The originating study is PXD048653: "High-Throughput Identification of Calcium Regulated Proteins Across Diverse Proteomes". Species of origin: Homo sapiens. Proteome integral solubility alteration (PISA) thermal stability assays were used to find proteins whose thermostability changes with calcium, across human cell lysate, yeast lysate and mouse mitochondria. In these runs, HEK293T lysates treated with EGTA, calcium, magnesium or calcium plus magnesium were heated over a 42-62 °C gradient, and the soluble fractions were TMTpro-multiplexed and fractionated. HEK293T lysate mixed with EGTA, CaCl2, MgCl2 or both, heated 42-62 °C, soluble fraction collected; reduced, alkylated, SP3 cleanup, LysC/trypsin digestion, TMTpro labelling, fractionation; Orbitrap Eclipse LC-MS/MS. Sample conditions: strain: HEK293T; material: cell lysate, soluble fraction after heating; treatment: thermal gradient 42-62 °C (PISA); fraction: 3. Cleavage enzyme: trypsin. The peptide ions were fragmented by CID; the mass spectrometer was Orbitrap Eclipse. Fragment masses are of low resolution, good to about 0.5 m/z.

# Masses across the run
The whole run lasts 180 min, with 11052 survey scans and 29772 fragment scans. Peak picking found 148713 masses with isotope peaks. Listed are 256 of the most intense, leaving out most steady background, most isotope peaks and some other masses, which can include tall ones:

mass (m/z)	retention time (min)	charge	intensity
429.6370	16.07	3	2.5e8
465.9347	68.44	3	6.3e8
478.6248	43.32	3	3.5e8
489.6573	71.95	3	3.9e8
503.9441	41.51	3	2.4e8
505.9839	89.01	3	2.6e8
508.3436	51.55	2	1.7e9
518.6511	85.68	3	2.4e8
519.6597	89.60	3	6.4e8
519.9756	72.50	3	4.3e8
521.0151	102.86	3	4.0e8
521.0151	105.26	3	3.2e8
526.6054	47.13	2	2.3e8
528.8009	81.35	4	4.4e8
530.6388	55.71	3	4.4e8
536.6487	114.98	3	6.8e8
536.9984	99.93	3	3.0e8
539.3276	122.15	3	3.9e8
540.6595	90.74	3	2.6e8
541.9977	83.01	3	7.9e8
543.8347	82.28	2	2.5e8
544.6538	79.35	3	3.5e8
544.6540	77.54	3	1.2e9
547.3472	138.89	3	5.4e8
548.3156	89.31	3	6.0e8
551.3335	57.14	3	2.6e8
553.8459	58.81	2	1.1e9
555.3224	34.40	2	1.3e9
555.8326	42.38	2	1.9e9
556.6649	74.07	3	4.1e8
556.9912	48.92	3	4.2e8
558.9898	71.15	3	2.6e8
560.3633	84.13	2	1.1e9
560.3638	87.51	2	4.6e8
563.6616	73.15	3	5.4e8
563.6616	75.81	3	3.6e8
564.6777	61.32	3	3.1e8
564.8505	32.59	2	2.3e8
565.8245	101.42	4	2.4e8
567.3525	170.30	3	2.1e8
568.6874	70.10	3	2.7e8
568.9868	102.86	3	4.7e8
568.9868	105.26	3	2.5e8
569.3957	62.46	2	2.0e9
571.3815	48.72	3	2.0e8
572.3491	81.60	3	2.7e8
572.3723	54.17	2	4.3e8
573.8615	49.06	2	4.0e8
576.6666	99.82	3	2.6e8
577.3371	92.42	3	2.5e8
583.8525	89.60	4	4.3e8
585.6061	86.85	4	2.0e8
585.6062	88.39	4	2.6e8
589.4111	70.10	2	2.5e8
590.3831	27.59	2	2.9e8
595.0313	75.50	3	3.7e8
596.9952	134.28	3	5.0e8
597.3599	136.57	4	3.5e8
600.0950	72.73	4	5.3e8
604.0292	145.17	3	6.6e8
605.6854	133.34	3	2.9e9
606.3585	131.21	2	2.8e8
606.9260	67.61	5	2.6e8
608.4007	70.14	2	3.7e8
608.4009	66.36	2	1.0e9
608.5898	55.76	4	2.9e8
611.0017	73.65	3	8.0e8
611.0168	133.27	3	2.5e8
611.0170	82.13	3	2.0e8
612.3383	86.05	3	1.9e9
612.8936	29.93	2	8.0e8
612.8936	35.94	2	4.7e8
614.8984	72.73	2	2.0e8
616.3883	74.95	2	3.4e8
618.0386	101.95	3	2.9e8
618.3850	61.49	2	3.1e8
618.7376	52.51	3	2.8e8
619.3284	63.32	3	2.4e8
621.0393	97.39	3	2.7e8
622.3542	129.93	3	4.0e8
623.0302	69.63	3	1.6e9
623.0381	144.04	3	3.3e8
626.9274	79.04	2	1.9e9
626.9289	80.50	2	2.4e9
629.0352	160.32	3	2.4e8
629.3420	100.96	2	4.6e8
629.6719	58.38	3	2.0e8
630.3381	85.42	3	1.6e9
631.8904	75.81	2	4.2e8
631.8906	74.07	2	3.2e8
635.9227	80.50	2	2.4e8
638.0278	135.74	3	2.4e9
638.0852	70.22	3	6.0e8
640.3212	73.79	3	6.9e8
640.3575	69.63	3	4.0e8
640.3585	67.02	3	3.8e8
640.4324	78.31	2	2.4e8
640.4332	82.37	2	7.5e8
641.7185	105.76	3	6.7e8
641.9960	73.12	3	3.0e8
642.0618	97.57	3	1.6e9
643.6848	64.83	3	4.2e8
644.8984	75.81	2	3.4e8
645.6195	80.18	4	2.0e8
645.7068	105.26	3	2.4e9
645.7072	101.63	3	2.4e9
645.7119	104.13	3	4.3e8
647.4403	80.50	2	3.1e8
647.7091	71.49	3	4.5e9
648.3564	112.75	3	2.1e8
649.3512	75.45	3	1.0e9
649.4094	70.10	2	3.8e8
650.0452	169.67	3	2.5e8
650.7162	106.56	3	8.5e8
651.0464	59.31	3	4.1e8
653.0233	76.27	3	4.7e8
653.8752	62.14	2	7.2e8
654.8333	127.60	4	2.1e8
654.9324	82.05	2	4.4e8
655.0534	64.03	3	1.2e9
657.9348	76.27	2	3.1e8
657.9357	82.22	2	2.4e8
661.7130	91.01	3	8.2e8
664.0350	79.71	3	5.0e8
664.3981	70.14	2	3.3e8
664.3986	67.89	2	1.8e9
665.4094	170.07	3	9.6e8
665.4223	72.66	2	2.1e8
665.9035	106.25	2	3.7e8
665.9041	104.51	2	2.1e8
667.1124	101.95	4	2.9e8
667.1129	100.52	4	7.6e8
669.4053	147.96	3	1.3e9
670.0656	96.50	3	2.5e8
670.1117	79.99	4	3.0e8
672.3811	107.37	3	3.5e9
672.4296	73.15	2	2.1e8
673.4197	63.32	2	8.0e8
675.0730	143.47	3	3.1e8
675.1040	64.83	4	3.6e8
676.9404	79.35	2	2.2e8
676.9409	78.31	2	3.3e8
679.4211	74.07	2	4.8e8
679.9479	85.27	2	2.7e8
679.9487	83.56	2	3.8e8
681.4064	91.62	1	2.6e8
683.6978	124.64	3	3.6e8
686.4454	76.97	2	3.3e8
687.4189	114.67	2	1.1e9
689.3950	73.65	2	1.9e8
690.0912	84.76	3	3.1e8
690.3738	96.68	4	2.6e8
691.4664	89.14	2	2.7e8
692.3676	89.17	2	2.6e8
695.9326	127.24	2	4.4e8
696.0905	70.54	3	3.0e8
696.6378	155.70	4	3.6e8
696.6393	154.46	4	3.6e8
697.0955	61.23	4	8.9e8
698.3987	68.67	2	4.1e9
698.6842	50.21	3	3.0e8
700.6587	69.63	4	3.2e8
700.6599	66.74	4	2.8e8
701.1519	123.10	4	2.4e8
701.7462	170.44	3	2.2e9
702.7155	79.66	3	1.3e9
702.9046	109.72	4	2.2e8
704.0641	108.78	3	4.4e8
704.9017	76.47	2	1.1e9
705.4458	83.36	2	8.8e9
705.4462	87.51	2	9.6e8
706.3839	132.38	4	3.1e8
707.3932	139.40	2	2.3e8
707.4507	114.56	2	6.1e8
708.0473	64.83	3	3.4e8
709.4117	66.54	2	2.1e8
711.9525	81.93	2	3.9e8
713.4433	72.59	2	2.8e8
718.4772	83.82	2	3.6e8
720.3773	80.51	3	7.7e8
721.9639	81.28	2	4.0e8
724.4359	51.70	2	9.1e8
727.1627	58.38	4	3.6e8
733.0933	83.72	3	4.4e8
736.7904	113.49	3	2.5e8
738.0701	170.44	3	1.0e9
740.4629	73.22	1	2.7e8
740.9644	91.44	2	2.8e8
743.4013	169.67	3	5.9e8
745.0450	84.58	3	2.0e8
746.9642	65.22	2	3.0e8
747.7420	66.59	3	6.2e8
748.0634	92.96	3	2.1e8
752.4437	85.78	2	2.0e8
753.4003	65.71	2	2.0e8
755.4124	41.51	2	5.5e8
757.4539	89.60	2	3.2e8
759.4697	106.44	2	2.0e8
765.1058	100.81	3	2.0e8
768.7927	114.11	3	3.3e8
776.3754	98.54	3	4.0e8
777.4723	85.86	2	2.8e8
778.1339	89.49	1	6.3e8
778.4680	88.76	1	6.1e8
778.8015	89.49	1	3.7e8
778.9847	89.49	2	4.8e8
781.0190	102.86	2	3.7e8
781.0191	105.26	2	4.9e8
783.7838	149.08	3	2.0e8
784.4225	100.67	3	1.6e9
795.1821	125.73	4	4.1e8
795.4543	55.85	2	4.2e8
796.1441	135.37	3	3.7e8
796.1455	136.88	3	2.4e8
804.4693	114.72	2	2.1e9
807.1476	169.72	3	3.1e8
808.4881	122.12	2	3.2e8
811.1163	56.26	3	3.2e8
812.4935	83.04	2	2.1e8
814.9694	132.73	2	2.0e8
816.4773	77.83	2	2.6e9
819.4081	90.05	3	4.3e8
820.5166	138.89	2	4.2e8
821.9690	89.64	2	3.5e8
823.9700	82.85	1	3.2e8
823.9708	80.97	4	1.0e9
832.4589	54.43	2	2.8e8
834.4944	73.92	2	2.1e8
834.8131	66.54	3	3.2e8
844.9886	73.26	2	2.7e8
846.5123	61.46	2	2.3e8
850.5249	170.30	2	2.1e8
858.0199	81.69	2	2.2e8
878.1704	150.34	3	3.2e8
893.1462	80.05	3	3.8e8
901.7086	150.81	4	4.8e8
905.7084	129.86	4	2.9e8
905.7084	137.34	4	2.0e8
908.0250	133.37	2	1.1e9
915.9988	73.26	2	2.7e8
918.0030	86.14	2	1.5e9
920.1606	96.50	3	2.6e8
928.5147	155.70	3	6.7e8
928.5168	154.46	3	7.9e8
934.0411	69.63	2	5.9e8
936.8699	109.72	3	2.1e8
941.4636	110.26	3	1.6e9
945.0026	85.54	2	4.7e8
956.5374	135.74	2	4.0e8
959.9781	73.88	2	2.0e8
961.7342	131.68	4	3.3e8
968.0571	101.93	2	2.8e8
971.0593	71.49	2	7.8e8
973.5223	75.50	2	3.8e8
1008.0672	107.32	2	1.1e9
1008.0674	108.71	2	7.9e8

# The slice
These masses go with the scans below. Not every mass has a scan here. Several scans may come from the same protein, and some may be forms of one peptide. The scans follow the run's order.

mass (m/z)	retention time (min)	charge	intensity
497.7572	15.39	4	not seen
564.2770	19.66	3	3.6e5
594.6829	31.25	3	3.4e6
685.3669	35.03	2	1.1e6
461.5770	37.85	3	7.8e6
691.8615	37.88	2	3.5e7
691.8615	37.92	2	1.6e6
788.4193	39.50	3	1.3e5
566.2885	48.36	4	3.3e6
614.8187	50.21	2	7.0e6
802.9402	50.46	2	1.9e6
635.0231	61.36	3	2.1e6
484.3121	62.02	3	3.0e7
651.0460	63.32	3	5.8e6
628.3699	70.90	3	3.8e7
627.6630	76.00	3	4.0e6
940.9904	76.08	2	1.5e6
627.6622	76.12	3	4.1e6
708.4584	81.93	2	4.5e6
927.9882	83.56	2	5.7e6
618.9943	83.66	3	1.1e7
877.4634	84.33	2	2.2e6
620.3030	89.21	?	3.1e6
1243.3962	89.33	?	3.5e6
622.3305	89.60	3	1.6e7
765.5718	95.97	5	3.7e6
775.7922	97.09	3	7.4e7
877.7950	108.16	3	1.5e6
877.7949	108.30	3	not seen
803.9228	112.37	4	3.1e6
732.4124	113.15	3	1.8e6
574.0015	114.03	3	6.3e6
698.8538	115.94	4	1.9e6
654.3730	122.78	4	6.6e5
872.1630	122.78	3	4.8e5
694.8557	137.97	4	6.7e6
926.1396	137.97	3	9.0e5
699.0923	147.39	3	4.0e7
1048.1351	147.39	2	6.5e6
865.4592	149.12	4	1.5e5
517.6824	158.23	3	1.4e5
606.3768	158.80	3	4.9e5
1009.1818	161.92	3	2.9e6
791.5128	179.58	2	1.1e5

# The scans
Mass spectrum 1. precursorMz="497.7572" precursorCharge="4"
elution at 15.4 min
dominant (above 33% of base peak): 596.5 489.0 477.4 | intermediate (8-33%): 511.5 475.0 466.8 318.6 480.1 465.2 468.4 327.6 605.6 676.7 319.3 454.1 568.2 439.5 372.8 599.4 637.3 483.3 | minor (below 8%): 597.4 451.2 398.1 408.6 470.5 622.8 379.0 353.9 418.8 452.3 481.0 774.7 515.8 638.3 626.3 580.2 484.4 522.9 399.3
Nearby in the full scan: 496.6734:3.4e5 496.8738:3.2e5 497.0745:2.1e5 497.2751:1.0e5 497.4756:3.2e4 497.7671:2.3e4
Sequence: (+304.21)-C(+57.02)DGC(+57.02)GLNYHK(+304.21)R
Estimated confidence: secure, 99%
From: Serine/threonine-protein kinase D2 (PRKD2, Q9BZL6)
Annotated peaks: 596.5 [y7²⁺], 511.5 [y5²⁺], 465.2 [b1], 605.6 [b10³⁺], 676.7 [y8²⁺], 568.2 [y6²⁺], 372.8 [y3²⁺], 637.3 [b3], 622.8 [b8²⁺], 580.2 [b2]

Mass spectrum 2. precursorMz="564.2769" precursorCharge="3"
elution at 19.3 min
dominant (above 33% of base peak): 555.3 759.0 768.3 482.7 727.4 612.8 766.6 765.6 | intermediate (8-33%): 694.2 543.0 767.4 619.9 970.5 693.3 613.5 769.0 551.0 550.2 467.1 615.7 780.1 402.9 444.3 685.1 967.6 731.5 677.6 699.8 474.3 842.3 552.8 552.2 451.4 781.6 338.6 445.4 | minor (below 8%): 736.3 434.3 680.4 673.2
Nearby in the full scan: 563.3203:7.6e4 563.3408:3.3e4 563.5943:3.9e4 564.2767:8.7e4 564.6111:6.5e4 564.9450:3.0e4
Sequence: (+304.21)-RPYQDMEYER
Estimated confidence: secure, 99%
From: Isoform 5 of RNA-binding protein 10 (RBM10, P98175-5)
Annotated peaks: 759.0 [b9²⁺], 482.7 [b5²⁺], 727.4 [y5], 612.8 [b7²⁺], 970.5 [y7], 467.1 [y3], 615.7 [y9²⁺], 842.3 [y6]

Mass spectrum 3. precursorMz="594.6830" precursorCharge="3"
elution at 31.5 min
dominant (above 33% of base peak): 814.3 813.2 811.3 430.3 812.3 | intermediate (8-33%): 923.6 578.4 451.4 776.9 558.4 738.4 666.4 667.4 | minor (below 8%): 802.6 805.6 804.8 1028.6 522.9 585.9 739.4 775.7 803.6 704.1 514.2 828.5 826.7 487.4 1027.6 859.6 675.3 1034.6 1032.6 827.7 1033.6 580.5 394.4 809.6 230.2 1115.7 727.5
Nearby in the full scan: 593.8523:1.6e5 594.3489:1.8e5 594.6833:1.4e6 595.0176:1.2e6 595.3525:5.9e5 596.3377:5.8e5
Sequence: (+304.21)-ALRVDNAASEK(+304.21)
Estimated confidence: secure, 99%
From: Cleavage stimulation factor subunit 2 (CSTF2, P33240) (or a close relative)
Annotated peaks: 430.3 [b5²⁺], 923.6 [y6], 451.4 [y1], 558.4 [b8²⁺], 738.4 [y4], 666.4 [b10²⁺], 522.9 [b7²⁺], 739.4 [y4 M+1], 704.1 [y10²⁺], 487.4 [b6²⁺], 859.6 [b5], 580.5 [y2], 809.6 [y5], 1115.7 [b8], 727.5 [b4-NH3]

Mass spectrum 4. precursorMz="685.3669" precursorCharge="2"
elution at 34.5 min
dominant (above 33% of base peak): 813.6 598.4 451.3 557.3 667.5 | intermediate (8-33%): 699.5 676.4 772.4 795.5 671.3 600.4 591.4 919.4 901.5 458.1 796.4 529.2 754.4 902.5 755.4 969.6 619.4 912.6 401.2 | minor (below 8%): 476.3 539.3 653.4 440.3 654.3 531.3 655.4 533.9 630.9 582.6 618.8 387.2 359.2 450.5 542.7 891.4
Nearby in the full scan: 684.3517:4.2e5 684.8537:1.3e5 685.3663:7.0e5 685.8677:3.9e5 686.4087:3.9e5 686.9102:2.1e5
Sequence: AVDDGVNTFK(+304.21)
Estimated confidence: secure, 99%
From: T-complex protein 1 subunit theta (CCT8, P50990)
Annotated peaks: 813.6 [y4], 598.4 [y2], 451.3 [y1], 557.3 [b6], 699.5 [y3], 676.4 [precursor-H2O²⁺], 772.4 [b8], 795.5 [y4-H2O], 671.3 [b7], 600.4 [y8²⁺], 591.4 [y8-H2O²⁺], 919.4 [b9], 901.5 [b9-H2O], 458.1 [b5], 796.4 [y4-H2O M+1], 754.4 [b8-H2O], 969.6 [y6], 912.6 [y5], 401.2 [b4], 539.3 [b6-H2O], 653.4 [b7-H2O], 440.3 [b5-H2O], 533.9 [y7-H2O²⁺], 891.4 [a9]

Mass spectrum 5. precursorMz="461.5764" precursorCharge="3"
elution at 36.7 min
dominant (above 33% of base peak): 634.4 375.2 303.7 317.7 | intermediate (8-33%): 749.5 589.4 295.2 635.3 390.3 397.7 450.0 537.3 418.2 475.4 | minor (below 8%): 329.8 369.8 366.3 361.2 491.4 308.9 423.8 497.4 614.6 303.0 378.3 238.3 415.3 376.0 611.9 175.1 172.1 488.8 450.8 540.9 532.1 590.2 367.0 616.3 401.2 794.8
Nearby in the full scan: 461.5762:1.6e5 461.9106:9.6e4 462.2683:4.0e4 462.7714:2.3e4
Sequence: (+304.21)-IGNC(+57.02)PFSQR
Estimated confidence: secure, 99%
From: Chloride intracellular channel protein 4 (CLIC4, Q9Y696) (or a close relative)
Annotated peaks: 634.4 [y5], 375.2 [b4²⁺], 317.7 [y5²⁺], 749.5 [b4], 589.4 [b3], 295.2 [b3²⁺], 635.3 [y5 M+1], 390.3 [y3], 397.7 [y6²⁺], 537.3 [y4], 418.2 [b1], 475.4 [b2], 366.3 [b4-H2O²⁺], 423.8 [b5²⁺], 497.4 [b6²⁺], 175.1 [y1]

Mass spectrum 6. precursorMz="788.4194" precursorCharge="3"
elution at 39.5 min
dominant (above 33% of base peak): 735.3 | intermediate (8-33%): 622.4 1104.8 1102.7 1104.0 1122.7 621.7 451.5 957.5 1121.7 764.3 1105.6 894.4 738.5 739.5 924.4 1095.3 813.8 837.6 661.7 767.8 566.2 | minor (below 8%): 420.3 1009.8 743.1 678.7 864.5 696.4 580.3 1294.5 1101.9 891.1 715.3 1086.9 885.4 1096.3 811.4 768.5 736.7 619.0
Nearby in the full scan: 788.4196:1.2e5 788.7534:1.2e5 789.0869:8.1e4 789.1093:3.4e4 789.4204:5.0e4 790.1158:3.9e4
Sequence: (+304.21)-DEERHVGDLGNVTADK(+304.21)
Estimated confidence: favoured, 80%
From: Superoxide dismutase [Cu-Zn] (SOD1, P00441), if the peptide is right
Annotated peaks: 621.7 [b8²⁺], 451.5 [y1], 1121.7 [y8], 764.3 [b11²⁺], 738.5 [y4], 813.8 [b12²⁺], 837.6 [y5], 420.3 [b1], 619.0 [y9²⁺]

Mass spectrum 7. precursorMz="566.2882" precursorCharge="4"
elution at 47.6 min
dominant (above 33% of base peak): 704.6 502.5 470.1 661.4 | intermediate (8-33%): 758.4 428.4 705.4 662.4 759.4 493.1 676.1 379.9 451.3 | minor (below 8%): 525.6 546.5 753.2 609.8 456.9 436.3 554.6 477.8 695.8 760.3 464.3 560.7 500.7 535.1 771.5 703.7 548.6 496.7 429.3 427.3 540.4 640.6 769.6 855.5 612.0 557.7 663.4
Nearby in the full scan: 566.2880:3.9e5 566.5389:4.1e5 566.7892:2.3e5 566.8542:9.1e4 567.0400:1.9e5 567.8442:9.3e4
Sequence: (+304.21)-GMPNHIHMGAGPPPQFNR
Estimated confidence: secure, 99%
From: Protein CASC3 (CASC3, O15234)
Annotated peaks: 704.6 [b11²⁺], 502.5 [b12³⁺], 470.1 [b11³⁺], 661.4 [y5], 758.4 [y6], 428.4 [y7²⁺], 662.4 [y5 M+1], 759.4 [y6 M+1], 676.1 [b10²⁺], 379.9 [y6²⁺], 451.3 [b10³⁺], 436.3 [y3], 477.8 [b6²⁺], 855.5 [y7]

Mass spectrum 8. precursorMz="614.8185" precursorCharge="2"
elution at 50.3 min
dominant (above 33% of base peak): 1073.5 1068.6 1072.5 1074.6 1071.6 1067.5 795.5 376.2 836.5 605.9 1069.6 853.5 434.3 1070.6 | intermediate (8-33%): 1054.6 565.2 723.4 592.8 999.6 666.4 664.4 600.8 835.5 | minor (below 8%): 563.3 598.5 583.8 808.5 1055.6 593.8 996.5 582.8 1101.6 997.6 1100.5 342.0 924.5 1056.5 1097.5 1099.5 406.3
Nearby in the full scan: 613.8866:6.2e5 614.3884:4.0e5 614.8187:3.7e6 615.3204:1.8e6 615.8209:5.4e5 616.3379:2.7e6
Sequence: (+304.21)-EMTGIW(+31.99)R
Estimated confidence: probable, 85%
Close rivals: (+304.21)-EMTGLW(+31.99)R, outside chance, 5%
I/L variants: identical fragment masses.
From: Chloride intracellular channel protein 4 (CLIC4, Q9Y696) (or a close relative)
Annotated peaks for the first candidate: 795.5 [y6], 376.2 [y2-NH3], 836.5 [b5], 605.9 [precursor-H2O²⁺], 434.3 [b1], 1054.6 [b6], 565.2 [b2], 723.4 [b4], 666.4 [b3], 664.4 [y5], 563.3 [y4], 808.5 [a5], 1055.6 [b6 M+1], 406.3 [a1]

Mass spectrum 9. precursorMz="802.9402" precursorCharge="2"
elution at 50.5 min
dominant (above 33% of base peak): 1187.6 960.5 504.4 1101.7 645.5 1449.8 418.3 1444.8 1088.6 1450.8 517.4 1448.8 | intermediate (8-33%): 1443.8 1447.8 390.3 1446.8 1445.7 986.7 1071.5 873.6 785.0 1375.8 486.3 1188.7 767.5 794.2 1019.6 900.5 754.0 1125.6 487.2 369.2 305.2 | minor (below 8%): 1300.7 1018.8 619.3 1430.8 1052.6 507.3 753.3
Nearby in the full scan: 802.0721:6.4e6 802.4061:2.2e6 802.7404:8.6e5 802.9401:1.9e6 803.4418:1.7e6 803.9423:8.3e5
Sequence: (+304.21)-IVQPMIDQSNR
Estimated confidence: secure, 99%
From: Putative homeobox protein Meis3-like 1 (MEIS3P1, A6NDR6) (or a close relative)
Annotated peaks: 1187.6 [y10], 960.5 [y8], 504.4 [y4], 1101.7 [b7], 645.5 [b3], 418.3 [b1], 1088.6 [y9], 517.4 [b2], 390.3 [a1], 986.7 [b6], 1071.5 [y9-NH3], 873.6 [b5], 486.3 [y4-H2O], 1188.7 [y10 M+1], 794.2 [precursor-H2O²⁺], 619.3 [y5], 1430.8 [b10]

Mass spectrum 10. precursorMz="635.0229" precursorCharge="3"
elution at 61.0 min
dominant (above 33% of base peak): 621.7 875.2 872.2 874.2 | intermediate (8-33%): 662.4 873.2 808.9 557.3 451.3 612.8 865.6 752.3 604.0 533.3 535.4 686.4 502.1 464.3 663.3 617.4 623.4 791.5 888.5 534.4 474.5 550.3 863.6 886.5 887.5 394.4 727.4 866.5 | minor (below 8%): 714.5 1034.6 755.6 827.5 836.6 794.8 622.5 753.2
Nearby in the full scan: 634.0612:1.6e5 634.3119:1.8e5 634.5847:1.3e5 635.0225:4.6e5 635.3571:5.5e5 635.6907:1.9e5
Sequence: (+304.21)-VEEERELAGQGLLR
Estimated confidence: secure, 98%
From: Pleckstrin homology-like domain family B member 1 (PHLDB1, Q86UU1)
Annotated peaks: 621.7 [y11²⁺], 662.4 [b3], 808.9 [b12²⁺], 557.3 [y10²⁺], 752.3 [b11²⁺], 533.3 [b2], 663.3 [b3 M+1], 791.5 [b4], 474.5 [b5²⁺], 714.5 [y7], 827.5 [y8]

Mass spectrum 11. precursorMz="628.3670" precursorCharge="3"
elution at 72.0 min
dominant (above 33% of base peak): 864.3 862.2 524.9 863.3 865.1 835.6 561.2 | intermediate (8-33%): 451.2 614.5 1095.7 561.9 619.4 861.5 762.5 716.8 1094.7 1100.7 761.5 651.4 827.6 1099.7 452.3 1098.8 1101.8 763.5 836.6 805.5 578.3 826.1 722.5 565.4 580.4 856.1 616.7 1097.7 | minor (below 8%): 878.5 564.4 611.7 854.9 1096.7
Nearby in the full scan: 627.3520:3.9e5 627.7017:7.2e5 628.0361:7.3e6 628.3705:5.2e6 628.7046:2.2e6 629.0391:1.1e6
Sequence: (+304.21)-VERFPDLAAEK(+304.21)
Estimated confidence: secure, 99%
From: Coiled-coil domain-containing protein 25 (CCDC25, Q86WR0)
Annotated peaks: 835.6 [y5], 451.2 [y1], 716.8 [b10²⁺], 651.4 [y3], 722.5 [y4], 580.4 [y2], 616.7 [b8²⁺]

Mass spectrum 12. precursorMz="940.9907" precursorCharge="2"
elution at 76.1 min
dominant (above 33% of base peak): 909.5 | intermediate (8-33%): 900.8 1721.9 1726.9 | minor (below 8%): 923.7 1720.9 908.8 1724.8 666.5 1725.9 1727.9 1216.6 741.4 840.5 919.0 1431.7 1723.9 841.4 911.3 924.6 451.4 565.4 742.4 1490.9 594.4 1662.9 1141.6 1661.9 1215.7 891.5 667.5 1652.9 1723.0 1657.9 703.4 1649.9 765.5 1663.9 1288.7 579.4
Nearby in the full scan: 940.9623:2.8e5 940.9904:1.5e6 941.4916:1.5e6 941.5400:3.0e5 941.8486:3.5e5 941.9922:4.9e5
Sequence: (+304.21)-C(+57.02)EFVM(+15.99)EVTNK(+304.21)
Estimated confidence: probable, 90%
From: UTP--glucose-1-phosphate uridylyltransferase (UGP2, Q16851)
Annotated peaks: 666.5 [y3], 741.4 [b3], 840.5 [b4], 451.4 [y1], 565.4 [y2], 594.4 [b2], 1215.7 [b7], 667.5 [y3 M+1], 765.5 [y4], 1288.7 [a8]

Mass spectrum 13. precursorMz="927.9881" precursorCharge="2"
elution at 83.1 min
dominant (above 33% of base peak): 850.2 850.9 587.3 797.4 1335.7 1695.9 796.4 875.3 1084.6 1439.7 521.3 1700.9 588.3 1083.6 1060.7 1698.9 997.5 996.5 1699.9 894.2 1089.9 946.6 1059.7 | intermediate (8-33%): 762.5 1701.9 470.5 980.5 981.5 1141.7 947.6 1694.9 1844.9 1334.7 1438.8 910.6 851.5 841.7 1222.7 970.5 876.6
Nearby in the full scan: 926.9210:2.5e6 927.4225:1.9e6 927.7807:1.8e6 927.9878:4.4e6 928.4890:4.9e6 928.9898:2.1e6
Sequence: (+304.21)-TDIQIALPSGC(+57.02)YGR
Estimated confidence: probable, 90%
From: Deoxyuridine 5'-triphosphate nucleotidohydrolase, mitochondrial (DUT, P33316)
Annotated peaks: 796.4 [y7], 521.3 [b2], 946.6 [b6], 1059.7 [b7], 762.5 [b4], 980.5 [y9], 947.6 [b6 M+1], 1334.7 [y12]

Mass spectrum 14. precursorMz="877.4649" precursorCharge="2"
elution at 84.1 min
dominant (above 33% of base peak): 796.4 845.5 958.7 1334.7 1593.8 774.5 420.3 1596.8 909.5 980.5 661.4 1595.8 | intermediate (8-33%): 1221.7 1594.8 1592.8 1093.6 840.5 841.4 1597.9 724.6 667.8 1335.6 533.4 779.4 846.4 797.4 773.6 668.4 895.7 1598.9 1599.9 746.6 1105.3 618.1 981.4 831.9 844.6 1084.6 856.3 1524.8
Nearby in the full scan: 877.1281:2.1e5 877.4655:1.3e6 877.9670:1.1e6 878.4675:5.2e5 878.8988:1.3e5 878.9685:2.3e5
Compared with scan 13, the neutral mass is about 101.05 Da lighter. Shared peaks include scan 13's y7, y9 and y12. Moved by the same mass: scan 13's b2 to 420.3 (b1 here), b4 to 661.4 (b3 here), b6 to 845.5 (b5 here), b7 to 958.7 (b6 here).
Sequence: (+304.21)-DIQIALPSGC(+57.02)YGR
Estimated confidence: secure, 99%
From: Deoxyuridine 5'-triphosphate nucleotidohydrolase, mitochondrial (DUT, P33316)
Annotated peaks: 796.4 [y7], 845.5 [b5], 958.7 [b6], 1334.7 [y12], 774.5 [b4], 420.3 [b1], 909.5 [y8], 980.5 [y9], 661.4 [b3], 1221.7 [y11], 1093.6 [y10], 667.8 [y12²⁺], 1335.6 [y12 M+1], 533.4 [b2], 779.4 [y7-NH3], 846.4 [b5 M+1], 797.4 [y7 M+1], 746.6 [a4], 981.4 [y9 M+1]

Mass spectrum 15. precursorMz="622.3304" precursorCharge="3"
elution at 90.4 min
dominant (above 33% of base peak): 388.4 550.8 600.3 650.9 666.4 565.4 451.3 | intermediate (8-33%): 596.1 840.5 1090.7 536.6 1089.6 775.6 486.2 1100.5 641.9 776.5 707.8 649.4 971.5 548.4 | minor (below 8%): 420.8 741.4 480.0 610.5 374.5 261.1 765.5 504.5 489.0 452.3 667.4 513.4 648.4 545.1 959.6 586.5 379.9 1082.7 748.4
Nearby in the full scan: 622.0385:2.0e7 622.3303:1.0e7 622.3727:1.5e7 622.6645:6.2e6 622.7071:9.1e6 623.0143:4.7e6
Compared with scan 12, the neutral mass is about 16.00 Da lighter. The peaks in common include scan 12's b3, b4, y1, y2, y3 and y4.
Sequence: (+304.21)-C(+57.02)EFVMEVTNK(+304.21)
Estimated confidence: secure, 99%
From: UTP--glucose-1-phosphate uridylyltransferase (UGP2, Q16851)
Annotated peaks: 550.8 [b6²⁺], 600.3 [b7²⁺], 650.9 [b8²⁺], 666.4 [y3], 565.4 [y2], 451.3 [y1], 840.5 [b4], 486.2 [b5²⁺], 1100.5 [b6], 641.9 [b8-H2O²⁺], 707.8 [b9²⁺], 649.4 [y3-NH3], 971.5 [b5], 548.4 [y2-NH3], 420.8 [b4²⁺], 741.4 [b3], 765.5 [y4], 504.5 [y6-H2O²⁺], 452.3 [y1 M+1], 667.4 [y3 M+1], 513.4 [y6²⁺], 648.4 [y3-H2O], 748.4 [y4-NH3]

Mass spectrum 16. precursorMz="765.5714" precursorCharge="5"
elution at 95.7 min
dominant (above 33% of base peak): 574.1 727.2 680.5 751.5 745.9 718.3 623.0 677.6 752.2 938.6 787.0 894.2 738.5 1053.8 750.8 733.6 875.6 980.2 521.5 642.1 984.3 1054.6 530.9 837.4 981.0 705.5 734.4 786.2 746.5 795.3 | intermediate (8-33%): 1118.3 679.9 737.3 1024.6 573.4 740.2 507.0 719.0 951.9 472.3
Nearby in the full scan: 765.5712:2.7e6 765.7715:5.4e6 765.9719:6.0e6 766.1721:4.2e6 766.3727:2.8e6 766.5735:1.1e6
Sequence: (+304.21)-GLTEGLHGFHVHEFGDNTAGC(+57.02)TSAGPHFNPLSR
Estimated confidence: secure, 99%
From: Superoxide dismutase [Cu-Zn] (SOD1, P00441)
Annotated peaks: 677.6 [b10²⁺], 894.2 [y17²⁺], 1053.8 [y20²⁺], 733.6 [y6], 875.6 [b6], 980.2 [y19²⁺], 705.5 [b4], 1024.6 [y9], 507.0 [b7²⁺], 951.9 [y18²⁺], 472.3 [y4]

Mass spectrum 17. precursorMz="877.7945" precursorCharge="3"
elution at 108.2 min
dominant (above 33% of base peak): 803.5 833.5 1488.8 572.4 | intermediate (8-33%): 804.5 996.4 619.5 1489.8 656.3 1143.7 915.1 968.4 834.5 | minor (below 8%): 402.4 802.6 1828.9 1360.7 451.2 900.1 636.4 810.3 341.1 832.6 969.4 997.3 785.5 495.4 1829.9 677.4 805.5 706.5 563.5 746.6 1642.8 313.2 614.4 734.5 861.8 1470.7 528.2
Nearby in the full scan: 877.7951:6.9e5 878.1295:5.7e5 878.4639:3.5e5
Sequence: (+304.21)-LGMAGVPEDGEQPGWPSPAK(+304.21)
Estimated confidence: secure, 99%
From: Tyrosine-protein kinase ABL2 (ABL2, P42684)
Annotated peaks: 803.5 [y5], 833.5 [b6], 1488.8 [b12], 572.4 [y8²⁺], 804.5 [y5 M+1], 619.5 [y3], 1489.8 [b12 M+1], 1143.7 [y8], 915.1 [b15²⁺], 834.5 [b6 M+1], 402.4 [y5²⁺], 1828.9 [b15], 1360.7 [b11], 451.2 [y1], 900.1 [y14²⁺], 636.4 [y9²⁺], 785.5 [y5-H2O], 495.4 [y6²⁺], 1829.9 [b15 M+1], 677.4 [b4], 706.5 [y4], 1642.8 [b14], 734.5 [b5], 1470.7 [b12-H2O]

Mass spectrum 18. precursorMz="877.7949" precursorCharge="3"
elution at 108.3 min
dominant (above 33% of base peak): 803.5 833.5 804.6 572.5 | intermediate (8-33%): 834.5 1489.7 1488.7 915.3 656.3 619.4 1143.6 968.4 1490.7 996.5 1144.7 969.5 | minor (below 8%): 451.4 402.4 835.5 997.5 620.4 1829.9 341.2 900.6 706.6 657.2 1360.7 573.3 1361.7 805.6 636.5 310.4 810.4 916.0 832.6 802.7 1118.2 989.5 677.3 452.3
Same precursor as scan 17 and at about the same time. Shared peaks include that scan's y1, y3, y4, y5, y5²⁺, y8, y8²⁺ and y9²⁺.
Sequence: (+304.21)-LGMAGVPEDGEQPGWPSPAK(+304.21)
Estimated confidence: probable, 90%
From: Tyrosine-protein kinase ABL2 (ABL2, P42684)
Annotated peaks: 803.5 [y5], 833.5 [b6], 804.6 [y5 M+1], 572.5 [y8²⁺], 834.5 [b6 M+1], 1489.7 [b12 M+1], 1488.7 [b12], 915.3 [b15²⁺], 619.4 [y3], 1143.6 [y8], 1144.7 [y8 M+1], 451.4 [y1], 402.4 [y5²⁺], 620.4 [y3 M+1], 706.6 [y4], 1360.7 [b11], 1361.7 [b11 M+1], 636.5 [y9²⁺], 310.4 [y3²⁺], 989.5 [y6], 677.3 [b4], 452.3 [y1 M+1]

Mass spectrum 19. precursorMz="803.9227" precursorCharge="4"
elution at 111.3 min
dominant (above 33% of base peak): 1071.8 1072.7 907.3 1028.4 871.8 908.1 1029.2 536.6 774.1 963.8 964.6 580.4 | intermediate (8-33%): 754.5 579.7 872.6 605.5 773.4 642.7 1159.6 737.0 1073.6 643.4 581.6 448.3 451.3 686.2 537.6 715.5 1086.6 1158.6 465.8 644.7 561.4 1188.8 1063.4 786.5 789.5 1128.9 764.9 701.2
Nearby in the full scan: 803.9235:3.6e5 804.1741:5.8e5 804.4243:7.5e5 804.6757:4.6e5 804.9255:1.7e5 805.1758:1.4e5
Sequence: (+304.21)-DQQITALGREEPVAIESPGQDLLGESR
Estimated confidence: probable, 90%
From: PAS domain-containing serine/threonine-protein kinase (PASK, Q96RG2)
Annotated peaks: 1071.8 [b17²⁺ or y10], 907.3 [b14²⁺], 1028.4 [b16²⁺], 871.8 [b13²⁺], 536.6 [y10²⁺], 963.8 [b15²⁺ or y18²⁺], 773.4 [b11²⁺], 448.3 [y4], 1158.6 [y11], 644.7 [b9²⁺ or y12²⁺], 561.4 [y5], 789.5 [y7 or b4], 701.2 [y13²⁺]

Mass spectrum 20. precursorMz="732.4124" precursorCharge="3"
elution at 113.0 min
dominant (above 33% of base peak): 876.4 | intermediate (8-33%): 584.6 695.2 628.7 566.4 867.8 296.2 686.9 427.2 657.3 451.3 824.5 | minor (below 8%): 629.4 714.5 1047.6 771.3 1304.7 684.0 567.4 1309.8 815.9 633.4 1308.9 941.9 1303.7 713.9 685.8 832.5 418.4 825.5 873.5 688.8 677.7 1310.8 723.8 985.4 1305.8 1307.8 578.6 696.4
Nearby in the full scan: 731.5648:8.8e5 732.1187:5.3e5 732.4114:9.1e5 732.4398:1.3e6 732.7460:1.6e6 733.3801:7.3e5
Sequence: (+42.01)-ALSMPLNGLK(+304.21)EEDK(+304.21)
Estimated confidence: secure, 99%
From: Chloride intracellular channel protein 4 (CLIC4, Q9Y696)
Annotated peaks: 876.4 [y10²⁺], 584.6 [y10³⁺], 695.2 [y3], 566.4 [y2], 296.2 [b3-H2O], 427.2 [b4-H2O], 657.3 [y12³⁺], 451.3 [y1], 824.5 [y4], 567.4 [y2 M+1], 941.9 [y11²⁺], 713.9 [y7²⁺], 825.5 [y4 M+1], 985.4 [y12²⁺]

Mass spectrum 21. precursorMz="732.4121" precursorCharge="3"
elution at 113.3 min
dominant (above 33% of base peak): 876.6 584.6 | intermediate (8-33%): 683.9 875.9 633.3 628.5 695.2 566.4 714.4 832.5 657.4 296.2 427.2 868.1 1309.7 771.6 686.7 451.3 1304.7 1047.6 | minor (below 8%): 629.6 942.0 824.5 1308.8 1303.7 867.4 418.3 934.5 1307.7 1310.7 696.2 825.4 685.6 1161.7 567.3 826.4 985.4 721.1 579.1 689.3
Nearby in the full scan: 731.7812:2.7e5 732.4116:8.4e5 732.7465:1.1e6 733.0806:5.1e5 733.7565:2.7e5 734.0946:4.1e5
Same precursor as scan 20 and at about the same time. Shared peaks include scan 20's y1, y2, y4, y7²⁺, y10³⁺, y11²⁺, y12²⁺ and y12³⁺.
Sequence: (+42.01)-ALSMPLNGLK(+304.21)EEDK(+304.21)
Estimated confidence: secure, 99%
From: Chloride intracellular channel protein 4 (CLIC4, Q9Y696)
Annotated peaks: 584.6 [y10³⁺], 875.9 [y10²⁺], 695.2 [y3 or y13³⁺], 566.4 [y2], 714.4 [y7²⁺], 657.4 [y12³⁺], 296.2 [b3-H2O], 427.2 [b4-H2O], 686.7 [b10²⁺], 451.3 [y1], 942.0 [y11²⁺], 824.5 [y4], 685.6 [y6²⁺], 567.3 [y2 M+1], 985.4 [y12²⁺]

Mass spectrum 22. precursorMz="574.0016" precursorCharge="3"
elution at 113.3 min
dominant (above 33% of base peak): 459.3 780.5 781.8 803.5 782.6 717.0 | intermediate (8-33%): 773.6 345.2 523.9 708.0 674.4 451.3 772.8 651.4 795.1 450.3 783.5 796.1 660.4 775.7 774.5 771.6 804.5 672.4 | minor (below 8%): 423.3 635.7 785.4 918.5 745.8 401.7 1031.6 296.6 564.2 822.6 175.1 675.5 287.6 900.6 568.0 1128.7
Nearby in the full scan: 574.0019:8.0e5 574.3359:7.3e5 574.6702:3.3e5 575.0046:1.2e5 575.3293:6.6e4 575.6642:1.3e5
Sequence: (+304.21)-LRDIDEVSSLLR
Estimated confidence: secure, 99%
From: T-complex protein 1 subunit theta (CCT8, P50990)
Annotated peaks: 459.3 [b5²⁺], 803.5 [y7], 717.0 [b10²⁺], 773.6 [b11²⁺], 345.2 [b3²⁺], 523.9 [b6²⁺], 708.0 [b10-H2O²⁺], 674.4 [y6], 651.4 [b9-H2O²⁺], 660.4 [b9²⁺], 804.5 [y7 M+1], 672.4 [b3-NH3], 918.5 [y8], 401.7 [b4²⁺], 1031.6 [y9], 564.2 [b7-H2O²⁺], 175.1 [y1], 675.5 [y6 M+1], 287.6 [b2²⁺], 568.0 [precursor-H2O³⁺]

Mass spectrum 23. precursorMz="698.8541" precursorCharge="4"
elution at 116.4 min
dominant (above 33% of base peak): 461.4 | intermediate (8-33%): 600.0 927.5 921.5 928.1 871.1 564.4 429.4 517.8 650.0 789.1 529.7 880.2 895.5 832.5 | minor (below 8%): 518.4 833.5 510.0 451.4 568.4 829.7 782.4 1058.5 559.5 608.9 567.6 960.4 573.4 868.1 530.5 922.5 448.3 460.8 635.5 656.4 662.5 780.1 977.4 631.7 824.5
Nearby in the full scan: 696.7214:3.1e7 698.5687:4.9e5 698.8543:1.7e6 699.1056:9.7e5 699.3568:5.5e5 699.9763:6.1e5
Sequence: (+304.21)-AAGYDLYSAYDYTIPPM(+15.99)EK(+304.21)
Estimated confidence: secure, 99%
From: Deoxyuridine 5'-triphosphate nucleotidohydrolase, mitochondrial (DUT, P33316)
Annotated peaks: 461.4 [y5²⁺], 600.0 [b9-H2O²⁺], 927.5 [b14-H2O²⁺], 921.5 [y5], 871.1 [b13-H2O²⁺], 429.4 [b2-H2O], 517.8 [y6²⁺], 650.0 [y8²⁺], 789.1 [y10²⁺], 529.7 [b7²⁺], 880.2 [b13²⁺], 895.5 [b6], 451.4 [y1], 568.4 [y7²⁺], 782.4 [b5], 1058.5 [b7], 608.9 [b9²⁺], 868.1 [y12²⁺], 922.5 [y5 M+1]

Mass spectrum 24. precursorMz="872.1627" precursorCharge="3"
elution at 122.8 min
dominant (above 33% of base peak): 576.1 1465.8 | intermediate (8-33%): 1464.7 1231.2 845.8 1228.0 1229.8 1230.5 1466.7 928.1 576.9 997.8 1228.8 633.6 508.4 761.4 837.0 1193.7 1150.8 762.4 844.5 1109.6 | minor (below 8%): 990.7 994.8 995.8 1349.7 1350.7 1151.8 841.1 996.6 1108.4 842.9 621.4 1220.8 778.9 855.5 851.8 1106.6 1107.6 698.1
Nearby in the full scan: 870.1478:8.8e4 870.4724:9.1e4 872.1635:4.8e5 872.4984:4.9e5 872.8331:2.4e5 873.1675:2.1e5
Sequence: (+304.21)-VLEDC(+57.02)WIEDPK(+304.21)LGK(+304.21)
Estimated confidence: secure, 99%
From: PAS domain-containing serine/threonine-protein kinase (PASK, Q96RG2)
Annotated peaks: 576.1 [y5²⁺], 1464.7 [b9], 997.8 [b11²⁺], 633.6 [y6²⁺], 508.4 [y2], 761.4 [b4], 1150.8 [y5], 1349.7 [b8], 1350.7 [b8 M+1], 1151.8 [y5 M+1], 621.4 [y3], 1220.8 [b7], 1106.6 [y13²⁺], 698.1 [y7²⁺]

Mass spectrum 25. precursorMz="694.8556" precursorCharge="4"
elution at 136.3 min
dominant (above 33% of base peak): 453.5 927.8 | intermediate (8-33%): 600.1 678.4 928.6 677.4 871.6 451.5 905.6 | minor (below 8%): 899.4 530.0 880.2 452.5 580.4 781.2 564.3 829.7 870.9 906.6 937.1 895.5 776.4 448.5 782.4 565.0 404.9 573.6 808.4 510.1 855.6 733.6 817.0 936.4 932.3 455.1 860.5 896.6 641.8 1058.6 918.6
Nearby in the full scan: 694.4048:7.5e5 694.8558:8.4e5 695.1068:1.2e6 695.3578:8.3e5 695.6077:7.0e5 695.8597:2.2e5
Relative to scan 23, this peptide measures about 15.99 Da lighter. Shared peaks include scan 23's b6, b7 and y1. Shifted by that mass, divided by the ion's charge: that scan's y5 to 905.6, y5²⁺ to 453.5.
Sequence: (+304.21)-AAGYDLYSAYDYTIPPMEK(+304.21)
Estimated confidence: secure, 99%
From: Deoxyuridine 5'-triphosphate nucleotidohydrolase, mitochondrial (DUT, P33316)
Annotated peaks: 453.5 [y5²⁺], 927.8 [b14-H2O²⁺], 600.1 [b9-H2O²⁺], 451.5 [y1], 905.6 [y5], 580.4 [y2], 870.9 [b13-H2O²⁺], 906.6 [y5 M+1], 895.5 [b6], 404.9 [y4²⁺], 936.4 [b14²⁺], 896.6 [b6 M+1], 1058.6 [b7]

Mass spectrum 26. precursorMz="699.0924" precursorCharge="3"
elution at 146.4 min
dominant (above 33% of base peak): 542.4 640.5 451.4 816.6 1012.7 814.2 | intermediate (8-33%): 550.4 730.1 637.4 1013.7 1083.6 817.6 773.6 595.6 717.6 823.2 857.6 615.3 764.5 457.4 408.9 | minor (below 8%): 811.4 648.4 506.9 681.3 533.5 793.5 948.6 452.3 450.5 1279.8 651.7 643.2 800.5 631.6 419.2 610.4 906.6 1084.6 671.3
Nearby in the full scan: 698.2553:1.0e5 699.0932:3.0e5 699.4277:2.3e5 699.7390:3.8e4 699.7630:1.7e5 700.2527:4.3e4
Sequence: (+304.21)-LLSVVPVPEGYSVK(+304.21)
Estimated confidence: secure, 99%
From: Adipose-secreted signaling protein (ADISSP, Q9GZN8)
Annotated peaks: 542.4 [y7²⁺], 640.5 [y9²⁺], 451.4 [y1], 816.6 [b5], 1012.7 [b7], 814.2 [b13-H2O²⁺], 550.4 [y2], 730.1 [b11²⁺], 637.4 [y3], 1013.7 [b7 M+1], 1083.6 [y7], 817.6 [b5 M+1], 773.6 [b12²⁺], 717.6 [b4], 823.2 [b13²⁺], 857.6 [y5], 764.5 [b12-H2O²⁺], 457.4 [b6²⁺], 408.9 [b5²⁺], 648.4 [b10²⁺], 506.9 [b7²⁺], 452.3 [y1 M+1], 1279.8 [y9], 800.5 [y4], 631.6 [y9-H2O²⁺], 1084.6 [y7 M+1]

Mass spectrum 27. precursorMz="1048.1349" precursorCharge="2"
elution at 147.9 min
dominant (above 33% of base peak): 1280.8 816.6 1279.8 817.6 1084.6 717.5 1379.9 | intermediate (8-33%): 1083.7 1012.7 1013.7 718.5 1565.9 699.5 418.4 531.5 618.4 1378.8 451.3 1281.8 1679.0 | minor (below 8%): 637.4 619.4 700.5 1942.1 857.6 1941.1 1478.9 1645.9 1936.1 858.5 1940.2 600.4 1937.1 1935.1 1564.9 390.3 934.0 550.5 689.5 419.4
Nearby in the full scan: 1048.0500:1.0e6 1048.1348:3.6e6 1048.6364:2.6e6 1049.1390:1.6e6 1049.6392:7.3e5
Same neutral mass as scan 26, in a different charge state, but 2 min later. Shared peaks include scan 26's b5, b7, y1, y2, y3, y5, y7 and y9.
Sequence: (+304.21)-LLSVVPVPEGYSVK(+304.21)
Estimated confidence: secure, 99%
From: Adipose-secreted signaling protein (ADISSP, Q9GZN8)
Annotated peaks: 816.6 [b5], 1279.8 [y9], 817.6 [b5 M+1], 717.5 [b4], 1083.7 [y7], 1012.7 [b7], 1013.7 [b7 M+1], 718.5 [b4 M+1], 699.5 [b4-H2O], 418.4 [b1], 531.5 [b2], 618.4 [b3], 1378.8 [y10], 451.3 [y1], 637.4 [y3], 857.6 [y5], 600.4 [b3-H2O], 1564.9 [y12], 390.3 [a1], 550.5 [y2], 689.5 [a4], 419.4 [b1 M+1]

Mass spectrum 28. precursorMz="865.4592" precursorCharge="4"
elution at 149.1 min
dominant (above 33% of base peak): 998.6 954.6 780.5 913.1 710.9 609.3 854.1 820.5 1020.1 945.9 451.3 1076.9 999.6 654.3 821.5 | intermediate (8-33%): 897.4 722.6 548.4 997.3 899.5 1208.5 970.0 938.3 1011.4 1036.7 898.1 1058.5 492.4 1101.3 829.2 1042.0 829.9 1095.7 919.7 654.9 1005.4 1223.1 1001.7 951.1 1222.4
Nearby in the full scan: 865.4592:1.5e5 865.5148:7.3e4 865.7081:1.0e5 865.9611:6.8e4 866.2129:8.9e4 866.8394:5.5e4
Sequence: (+304.21)-TYNTDVPLVLMNSFN(+0.98)TDEDTK(+304.21)K(+304.21)
Estimated confidence: probable, 90%
Close rivals: (+304.21)-TYNTDVPLVLMN(+0.98)SFNTDEDTK(+304.21)K(+304.21), outside chance, 5%
The fragments leave the site open.
From: UTP--glucose-1-phosphate uridylyltransferase (UGP2, Q16851)
Annotated peaks for the first candidate: 998.6 [b6], 954.6 [y11²⁺], 780.5 [y8²⁺], 854.1 [y9²⁺ or y17³⁺], 1020.1 [y12²⁺], 451.3 [y1], 1076.9 [y13²⁺], 999.6 [b6 M+1], 548.4 [b7²⁺], 899.5 [b5], 1208.5 [b8], 1058.5 [b16²⁺], 1095.7 [b7]

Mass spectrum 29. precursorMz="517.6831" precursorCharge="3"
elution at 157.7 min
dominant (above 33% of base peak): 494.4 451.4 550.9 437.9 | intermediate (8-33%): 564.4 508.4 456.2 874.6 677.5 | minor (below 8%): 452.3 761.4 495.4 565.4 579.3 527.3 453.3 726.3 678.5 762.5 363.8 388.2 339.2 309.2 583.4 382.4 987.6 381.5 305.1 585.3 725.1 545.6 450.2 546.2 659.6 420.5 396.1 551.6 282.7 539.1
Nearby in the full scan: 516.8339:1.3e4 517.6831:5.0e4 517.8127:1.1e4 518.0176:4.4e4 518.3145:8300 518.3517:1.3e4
Sequence: (+304.21)-ETLILLLK(+304.21)
Estimated confidence: secure, 99%
From: von Willebrand factor A domain-containing protein 5A (VWA5A, O00534)
Annotated peaks: 494.4 [b6²⁺], 451.4 [y1], 550.9 [b7²⁺], 437.9 [b5²⁺], 564.4 [y2], 874.6 [b5], 677.5 [y3], 761.4 [b4], 565.4 [y2 M+1], 678.5 [y3 M+1], 762.5 [b4 M+1], 339.2 [y3²⁺], 987.6 [b6]

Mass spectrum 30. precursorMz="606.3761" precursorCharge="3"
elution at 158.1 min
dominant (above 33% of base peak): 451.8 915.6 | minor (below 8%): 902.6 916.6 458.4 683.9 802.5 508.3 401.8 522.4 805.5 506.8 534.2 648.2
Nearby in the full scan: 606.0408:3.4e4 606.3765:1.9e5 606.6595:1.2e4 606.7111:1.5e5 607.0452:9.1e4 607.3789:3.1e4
Sequence: (+304.21)-LGDVILPPWAK(+304.21)
Estimated confidence: secure, 99%
From: WD repeat and FYVE domain-containing protein 3 (WDFY3, Q8IZQ1)
Annotated peaks: 451.8 [y5²⁺], 915.6 [b6], 902.6 [y5], 916.6 [b6 M+1], 683.9 [b10²⁺], 802.5 [b5], 508.3 [y6²⁺], 401.8 [b5²⁺], 522.4 [y2], 805.5 [y4]

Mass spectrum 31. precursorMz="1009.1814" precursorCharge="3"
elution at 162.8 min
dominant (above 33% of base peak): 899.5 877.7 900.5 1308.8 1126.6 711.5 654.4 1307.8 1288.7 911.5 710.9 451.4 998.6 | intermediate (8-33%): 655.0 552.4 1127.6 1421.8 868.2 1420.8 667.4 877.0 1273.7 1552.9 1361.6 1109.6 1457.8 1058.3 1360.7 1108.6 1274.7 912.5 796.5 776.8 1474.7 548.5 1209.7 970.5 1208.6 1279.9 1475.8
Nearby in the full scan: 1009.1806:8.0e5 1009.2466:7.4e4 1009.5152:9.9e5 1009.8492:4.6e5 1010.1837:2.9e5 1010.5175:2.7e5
Against scan 28, this peptide measures about 433.29 Da lighter. The peaks in common include scan 28's b5, b6, b7²⁺, b8, b16²⁺ and y1.
Sequence: (+304.21)-TYNTDVPLVLMNSFNTDEDTK(+304.21)
Estimated confidence: secure, 99%
From: UTP--glucose-1-phosphate uridylyltransferase (UGP2, Q16851)
Annotated peaks: 899.5 [b5], 900.5 [b5 M+1], 1126.6 [y7], 654.4 [b9²⁺], 1307.8 [b9], 911.5 [y5], 710.9 [b10²⁺], 451.4 [y1], 998.6 [b6], 552.4 [y2], 1127.6 [y7 M+1], 868.2 [b13-H2O²⁺], 1420.8 [b10], 667.4 [y3], 877.0 [b13²⁺], 1273.7 [y8], 1109.6 [y7-NH3], 1058.3 [b16²⁺], 1360.7 [y9], 1108.6 [y7-H2O], 1274.7 [y8 M+1], 912.5 [y5 M+1], 796.5 [y4], 776.8 [b11²⁺], 1474.7 [y10], 548.5 [b7²⁺], 970.5 [a6], 1208.6 [b8], 1475.8 [y10 M+1]

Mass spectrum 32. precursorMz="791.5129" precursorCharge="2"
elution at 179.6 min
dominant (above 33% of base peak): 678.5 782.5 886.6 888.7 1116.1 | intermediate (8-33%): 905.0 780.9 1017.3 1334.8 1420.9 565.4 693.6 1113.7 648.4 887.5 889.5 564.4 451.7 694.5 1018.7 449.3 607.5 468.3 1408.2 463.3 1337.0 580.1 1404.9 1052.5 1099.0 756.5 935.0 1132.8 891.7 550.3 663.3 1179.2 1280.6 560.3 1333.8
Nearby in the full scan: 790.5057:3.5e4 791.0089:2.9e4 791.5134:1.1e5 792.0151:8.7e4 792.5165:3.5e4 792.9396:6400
Sequence: unassigned

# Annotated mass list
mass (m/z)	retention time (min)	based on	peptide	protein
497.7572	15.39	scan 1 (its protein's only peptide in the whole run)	(+304.21)-C(+57.02)DGC(+57.02)GLNYHK(+304.21)R	PRKD2 (rests on one peptide)
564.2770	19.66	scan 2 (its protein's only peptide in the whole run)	(+304.21)-RPYQDMEYER	RBM10 (rests on one peptide)
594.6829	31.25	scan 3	(+304.21)-ALRVDNAASEK(+304.21)	CSTF2 (or a close relative)
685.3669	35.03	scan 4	AVDDGVNTFK(+304.21)	CCT8
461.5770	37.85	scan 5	(+304.21)-IGNC(+57.02)PFSQR	CLIC4 (or a close relative)
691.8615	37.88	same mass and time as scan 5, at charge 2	(+304.21)-IGNC(+57.02)PFSQR	CLIC4 (or a close relative)
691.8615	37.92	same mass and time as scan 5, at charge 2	(+304.21)-IGNC(+57.02)PFSQR	CLIC4 (or a close relative)
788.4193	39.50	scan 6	(+304.21)-DEERHVGDLGNVTADK(+304.21) (uncertain)	SOD1, if the peptide is right
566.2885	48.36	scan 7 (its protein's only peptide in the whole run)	(+304.21)-GMPNHIHMGAGPPPQFNR	CASC3 (rests on one peptide)
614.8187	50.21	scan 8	(+304.21)-EMTGIW(+31.99)R	CLIC4 (or a close relative)
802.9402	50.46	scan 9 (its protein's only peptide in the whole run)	(+304.21)-IVQPMIDQSNR	MEIS3P1 (or a close relative) (rests on one peptide)
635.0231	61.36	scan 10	(+304.21)-VEEERELAGQGLLR	PHLDB1
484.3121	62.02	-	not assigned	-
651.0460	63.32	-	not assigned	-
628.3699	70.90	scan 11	(+304.21)-VERFPDLAAEK(+304.21)	CCDC25
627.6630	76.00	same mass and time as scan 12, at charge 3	(+304.21)-C(+57.02)EFVM(+15.99)EVTNK(+304.21)	UGP2
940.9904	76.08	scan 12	(+304.21)-C(+57.02)EFVM(+15.99)EVTNK(+304.21)	UGP2
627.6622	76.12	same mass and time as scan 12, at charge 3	(+304.21)-C(+57.02)EFVM(+15.99)EVTNK(+304.21)	UGP2
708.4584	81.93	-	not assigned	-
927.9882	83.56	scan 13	(+304.21)-TDIQIALPSGC(+57.02)YGR	DUT
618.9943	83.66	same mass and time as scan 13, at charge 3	(+304.21)-TDIQIALPSGC(+57.02)YGR	DUT
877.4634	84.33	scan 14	(+304.21)-DIQIALPSGC(+57.02)YGR	DUT
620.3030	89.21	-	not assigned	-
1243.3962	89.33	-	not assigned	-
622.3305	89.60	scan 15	(+304.21)-C(+57.02)EFVMEVTNK(+304.21)	UGP2
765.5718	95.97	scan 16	(+304.21)-GLTEGLHGFHVHEFGDNTAGC(+57.02)TSAGPHFNPLSR	SOD1
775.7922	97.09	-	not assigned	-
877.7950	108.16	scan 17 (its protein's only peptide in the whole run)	(+304.21)-LGMAGVPEDGEQPGWPSPAK(+304.21)	ABL2 (rests on one peptide)
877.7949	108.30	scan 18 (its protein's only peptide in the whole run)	(+304.21)-LGMAGVPEDGEQPGWPSPAK(+304.21)	ABL2 (rests on one peptide)
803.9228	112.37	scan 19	(+304.21)-DQQITALGREEPVAIESPGQDLLGESR	PASK
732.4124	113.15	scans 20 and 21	(+42.01)-ALSMPLNGLK(+304.21)EEDK(+304.21)	CLIC4
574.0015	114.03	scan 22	(+304.21)-LRDIDEVSSLLR	CCT8
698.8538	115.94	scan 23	(+304.21)-AAGYDLYSAYDYTIPPM(+15.99)EK(+304.21)	DUT
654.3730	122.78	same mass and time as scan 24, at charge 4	(+304.21)-VLEDC(+57.02)WIEDPK(+304.21)LGK(+304.21)	PASK
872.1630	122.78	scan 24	(+304.21)-VLEDC(+57.02)WIEDPK(+304.21)LGK(+304.21)	PASK
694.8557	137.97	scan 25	(+304.21)-AAGYDLYSAYDYTIPPMEK(+304.21)	DUT
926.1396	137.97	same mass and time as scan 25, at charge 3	(+304.21)-AAGYDLYSAYDYTIPPMEK(+304.21)	DUT
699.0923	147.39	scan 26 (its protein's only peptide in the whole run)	(+304.21)-LLSVVPVPEGYSVK(+304.21)	ADISSP (rests on one peptide)
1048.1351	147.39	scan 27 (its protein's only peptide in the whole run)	(+304.21)-LLSVVPVPEGYSVK(+304.21)	ADISSP (rests on one peptide)
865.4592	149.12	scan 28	(+304.21)-TYNTDVPLVLMNSFN(+0.98)TDEDTK(+304.21)K(+304.21) (site uncertain)	UGP2
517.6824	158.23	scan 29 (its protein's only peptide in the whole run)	(+304.21)-ETLILLLK(+304.21)	VWA5A (rests on one peptide)
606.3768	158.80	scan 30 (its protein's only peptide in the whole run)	(+304.21)-LGDVILPPWAK(+304.21)	WDFY3 (rests on one peptide)
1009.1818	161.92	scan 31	(+304.21)-TYNTDVPLVLMNSFNTDEDTK(+304.21)	UGP2
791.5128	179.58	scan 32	not assigned	-

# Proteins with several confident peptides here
- Scans 4 and 22: 2 peptides of T-complex protein 1 subunit theta (CCT8, P50990). These scans cover residues 154-165 and 391-400 of its 548 residues.
- Scans 5, 8, 20 and 21: 3 peptides of Chloride intracellular channel protein 4 (CLIC4, Q9Y696). These scans cover residues 2-15, 32-40 and 213-219 of its 253 residues. 2 of the peptides could also come from a close relative.
- Scans 12, 15, 28 and 31: 3 peptides of UTP--glucose-1-phosphate uridylyltransferase (UGP2, Q16851). These scans cover residues 152-173 and 276-285 of its 508 residues.
- Scans 13, 14, 23 and 25: 3 peptides of Deoxyuridine 5'-triphosphate nucleotidohydrolase, mitochondrial (DUT, P33316). These scans cover residues 133-151 and 156-169 of its 252 residues.
- Scans 19 and 24: 2 peptides of PAS domain-containing serine/threonine-protein kinase (PASK, Q96RG2). These scans cover residues 508-534 and 1035-1048 of its 1323 residues.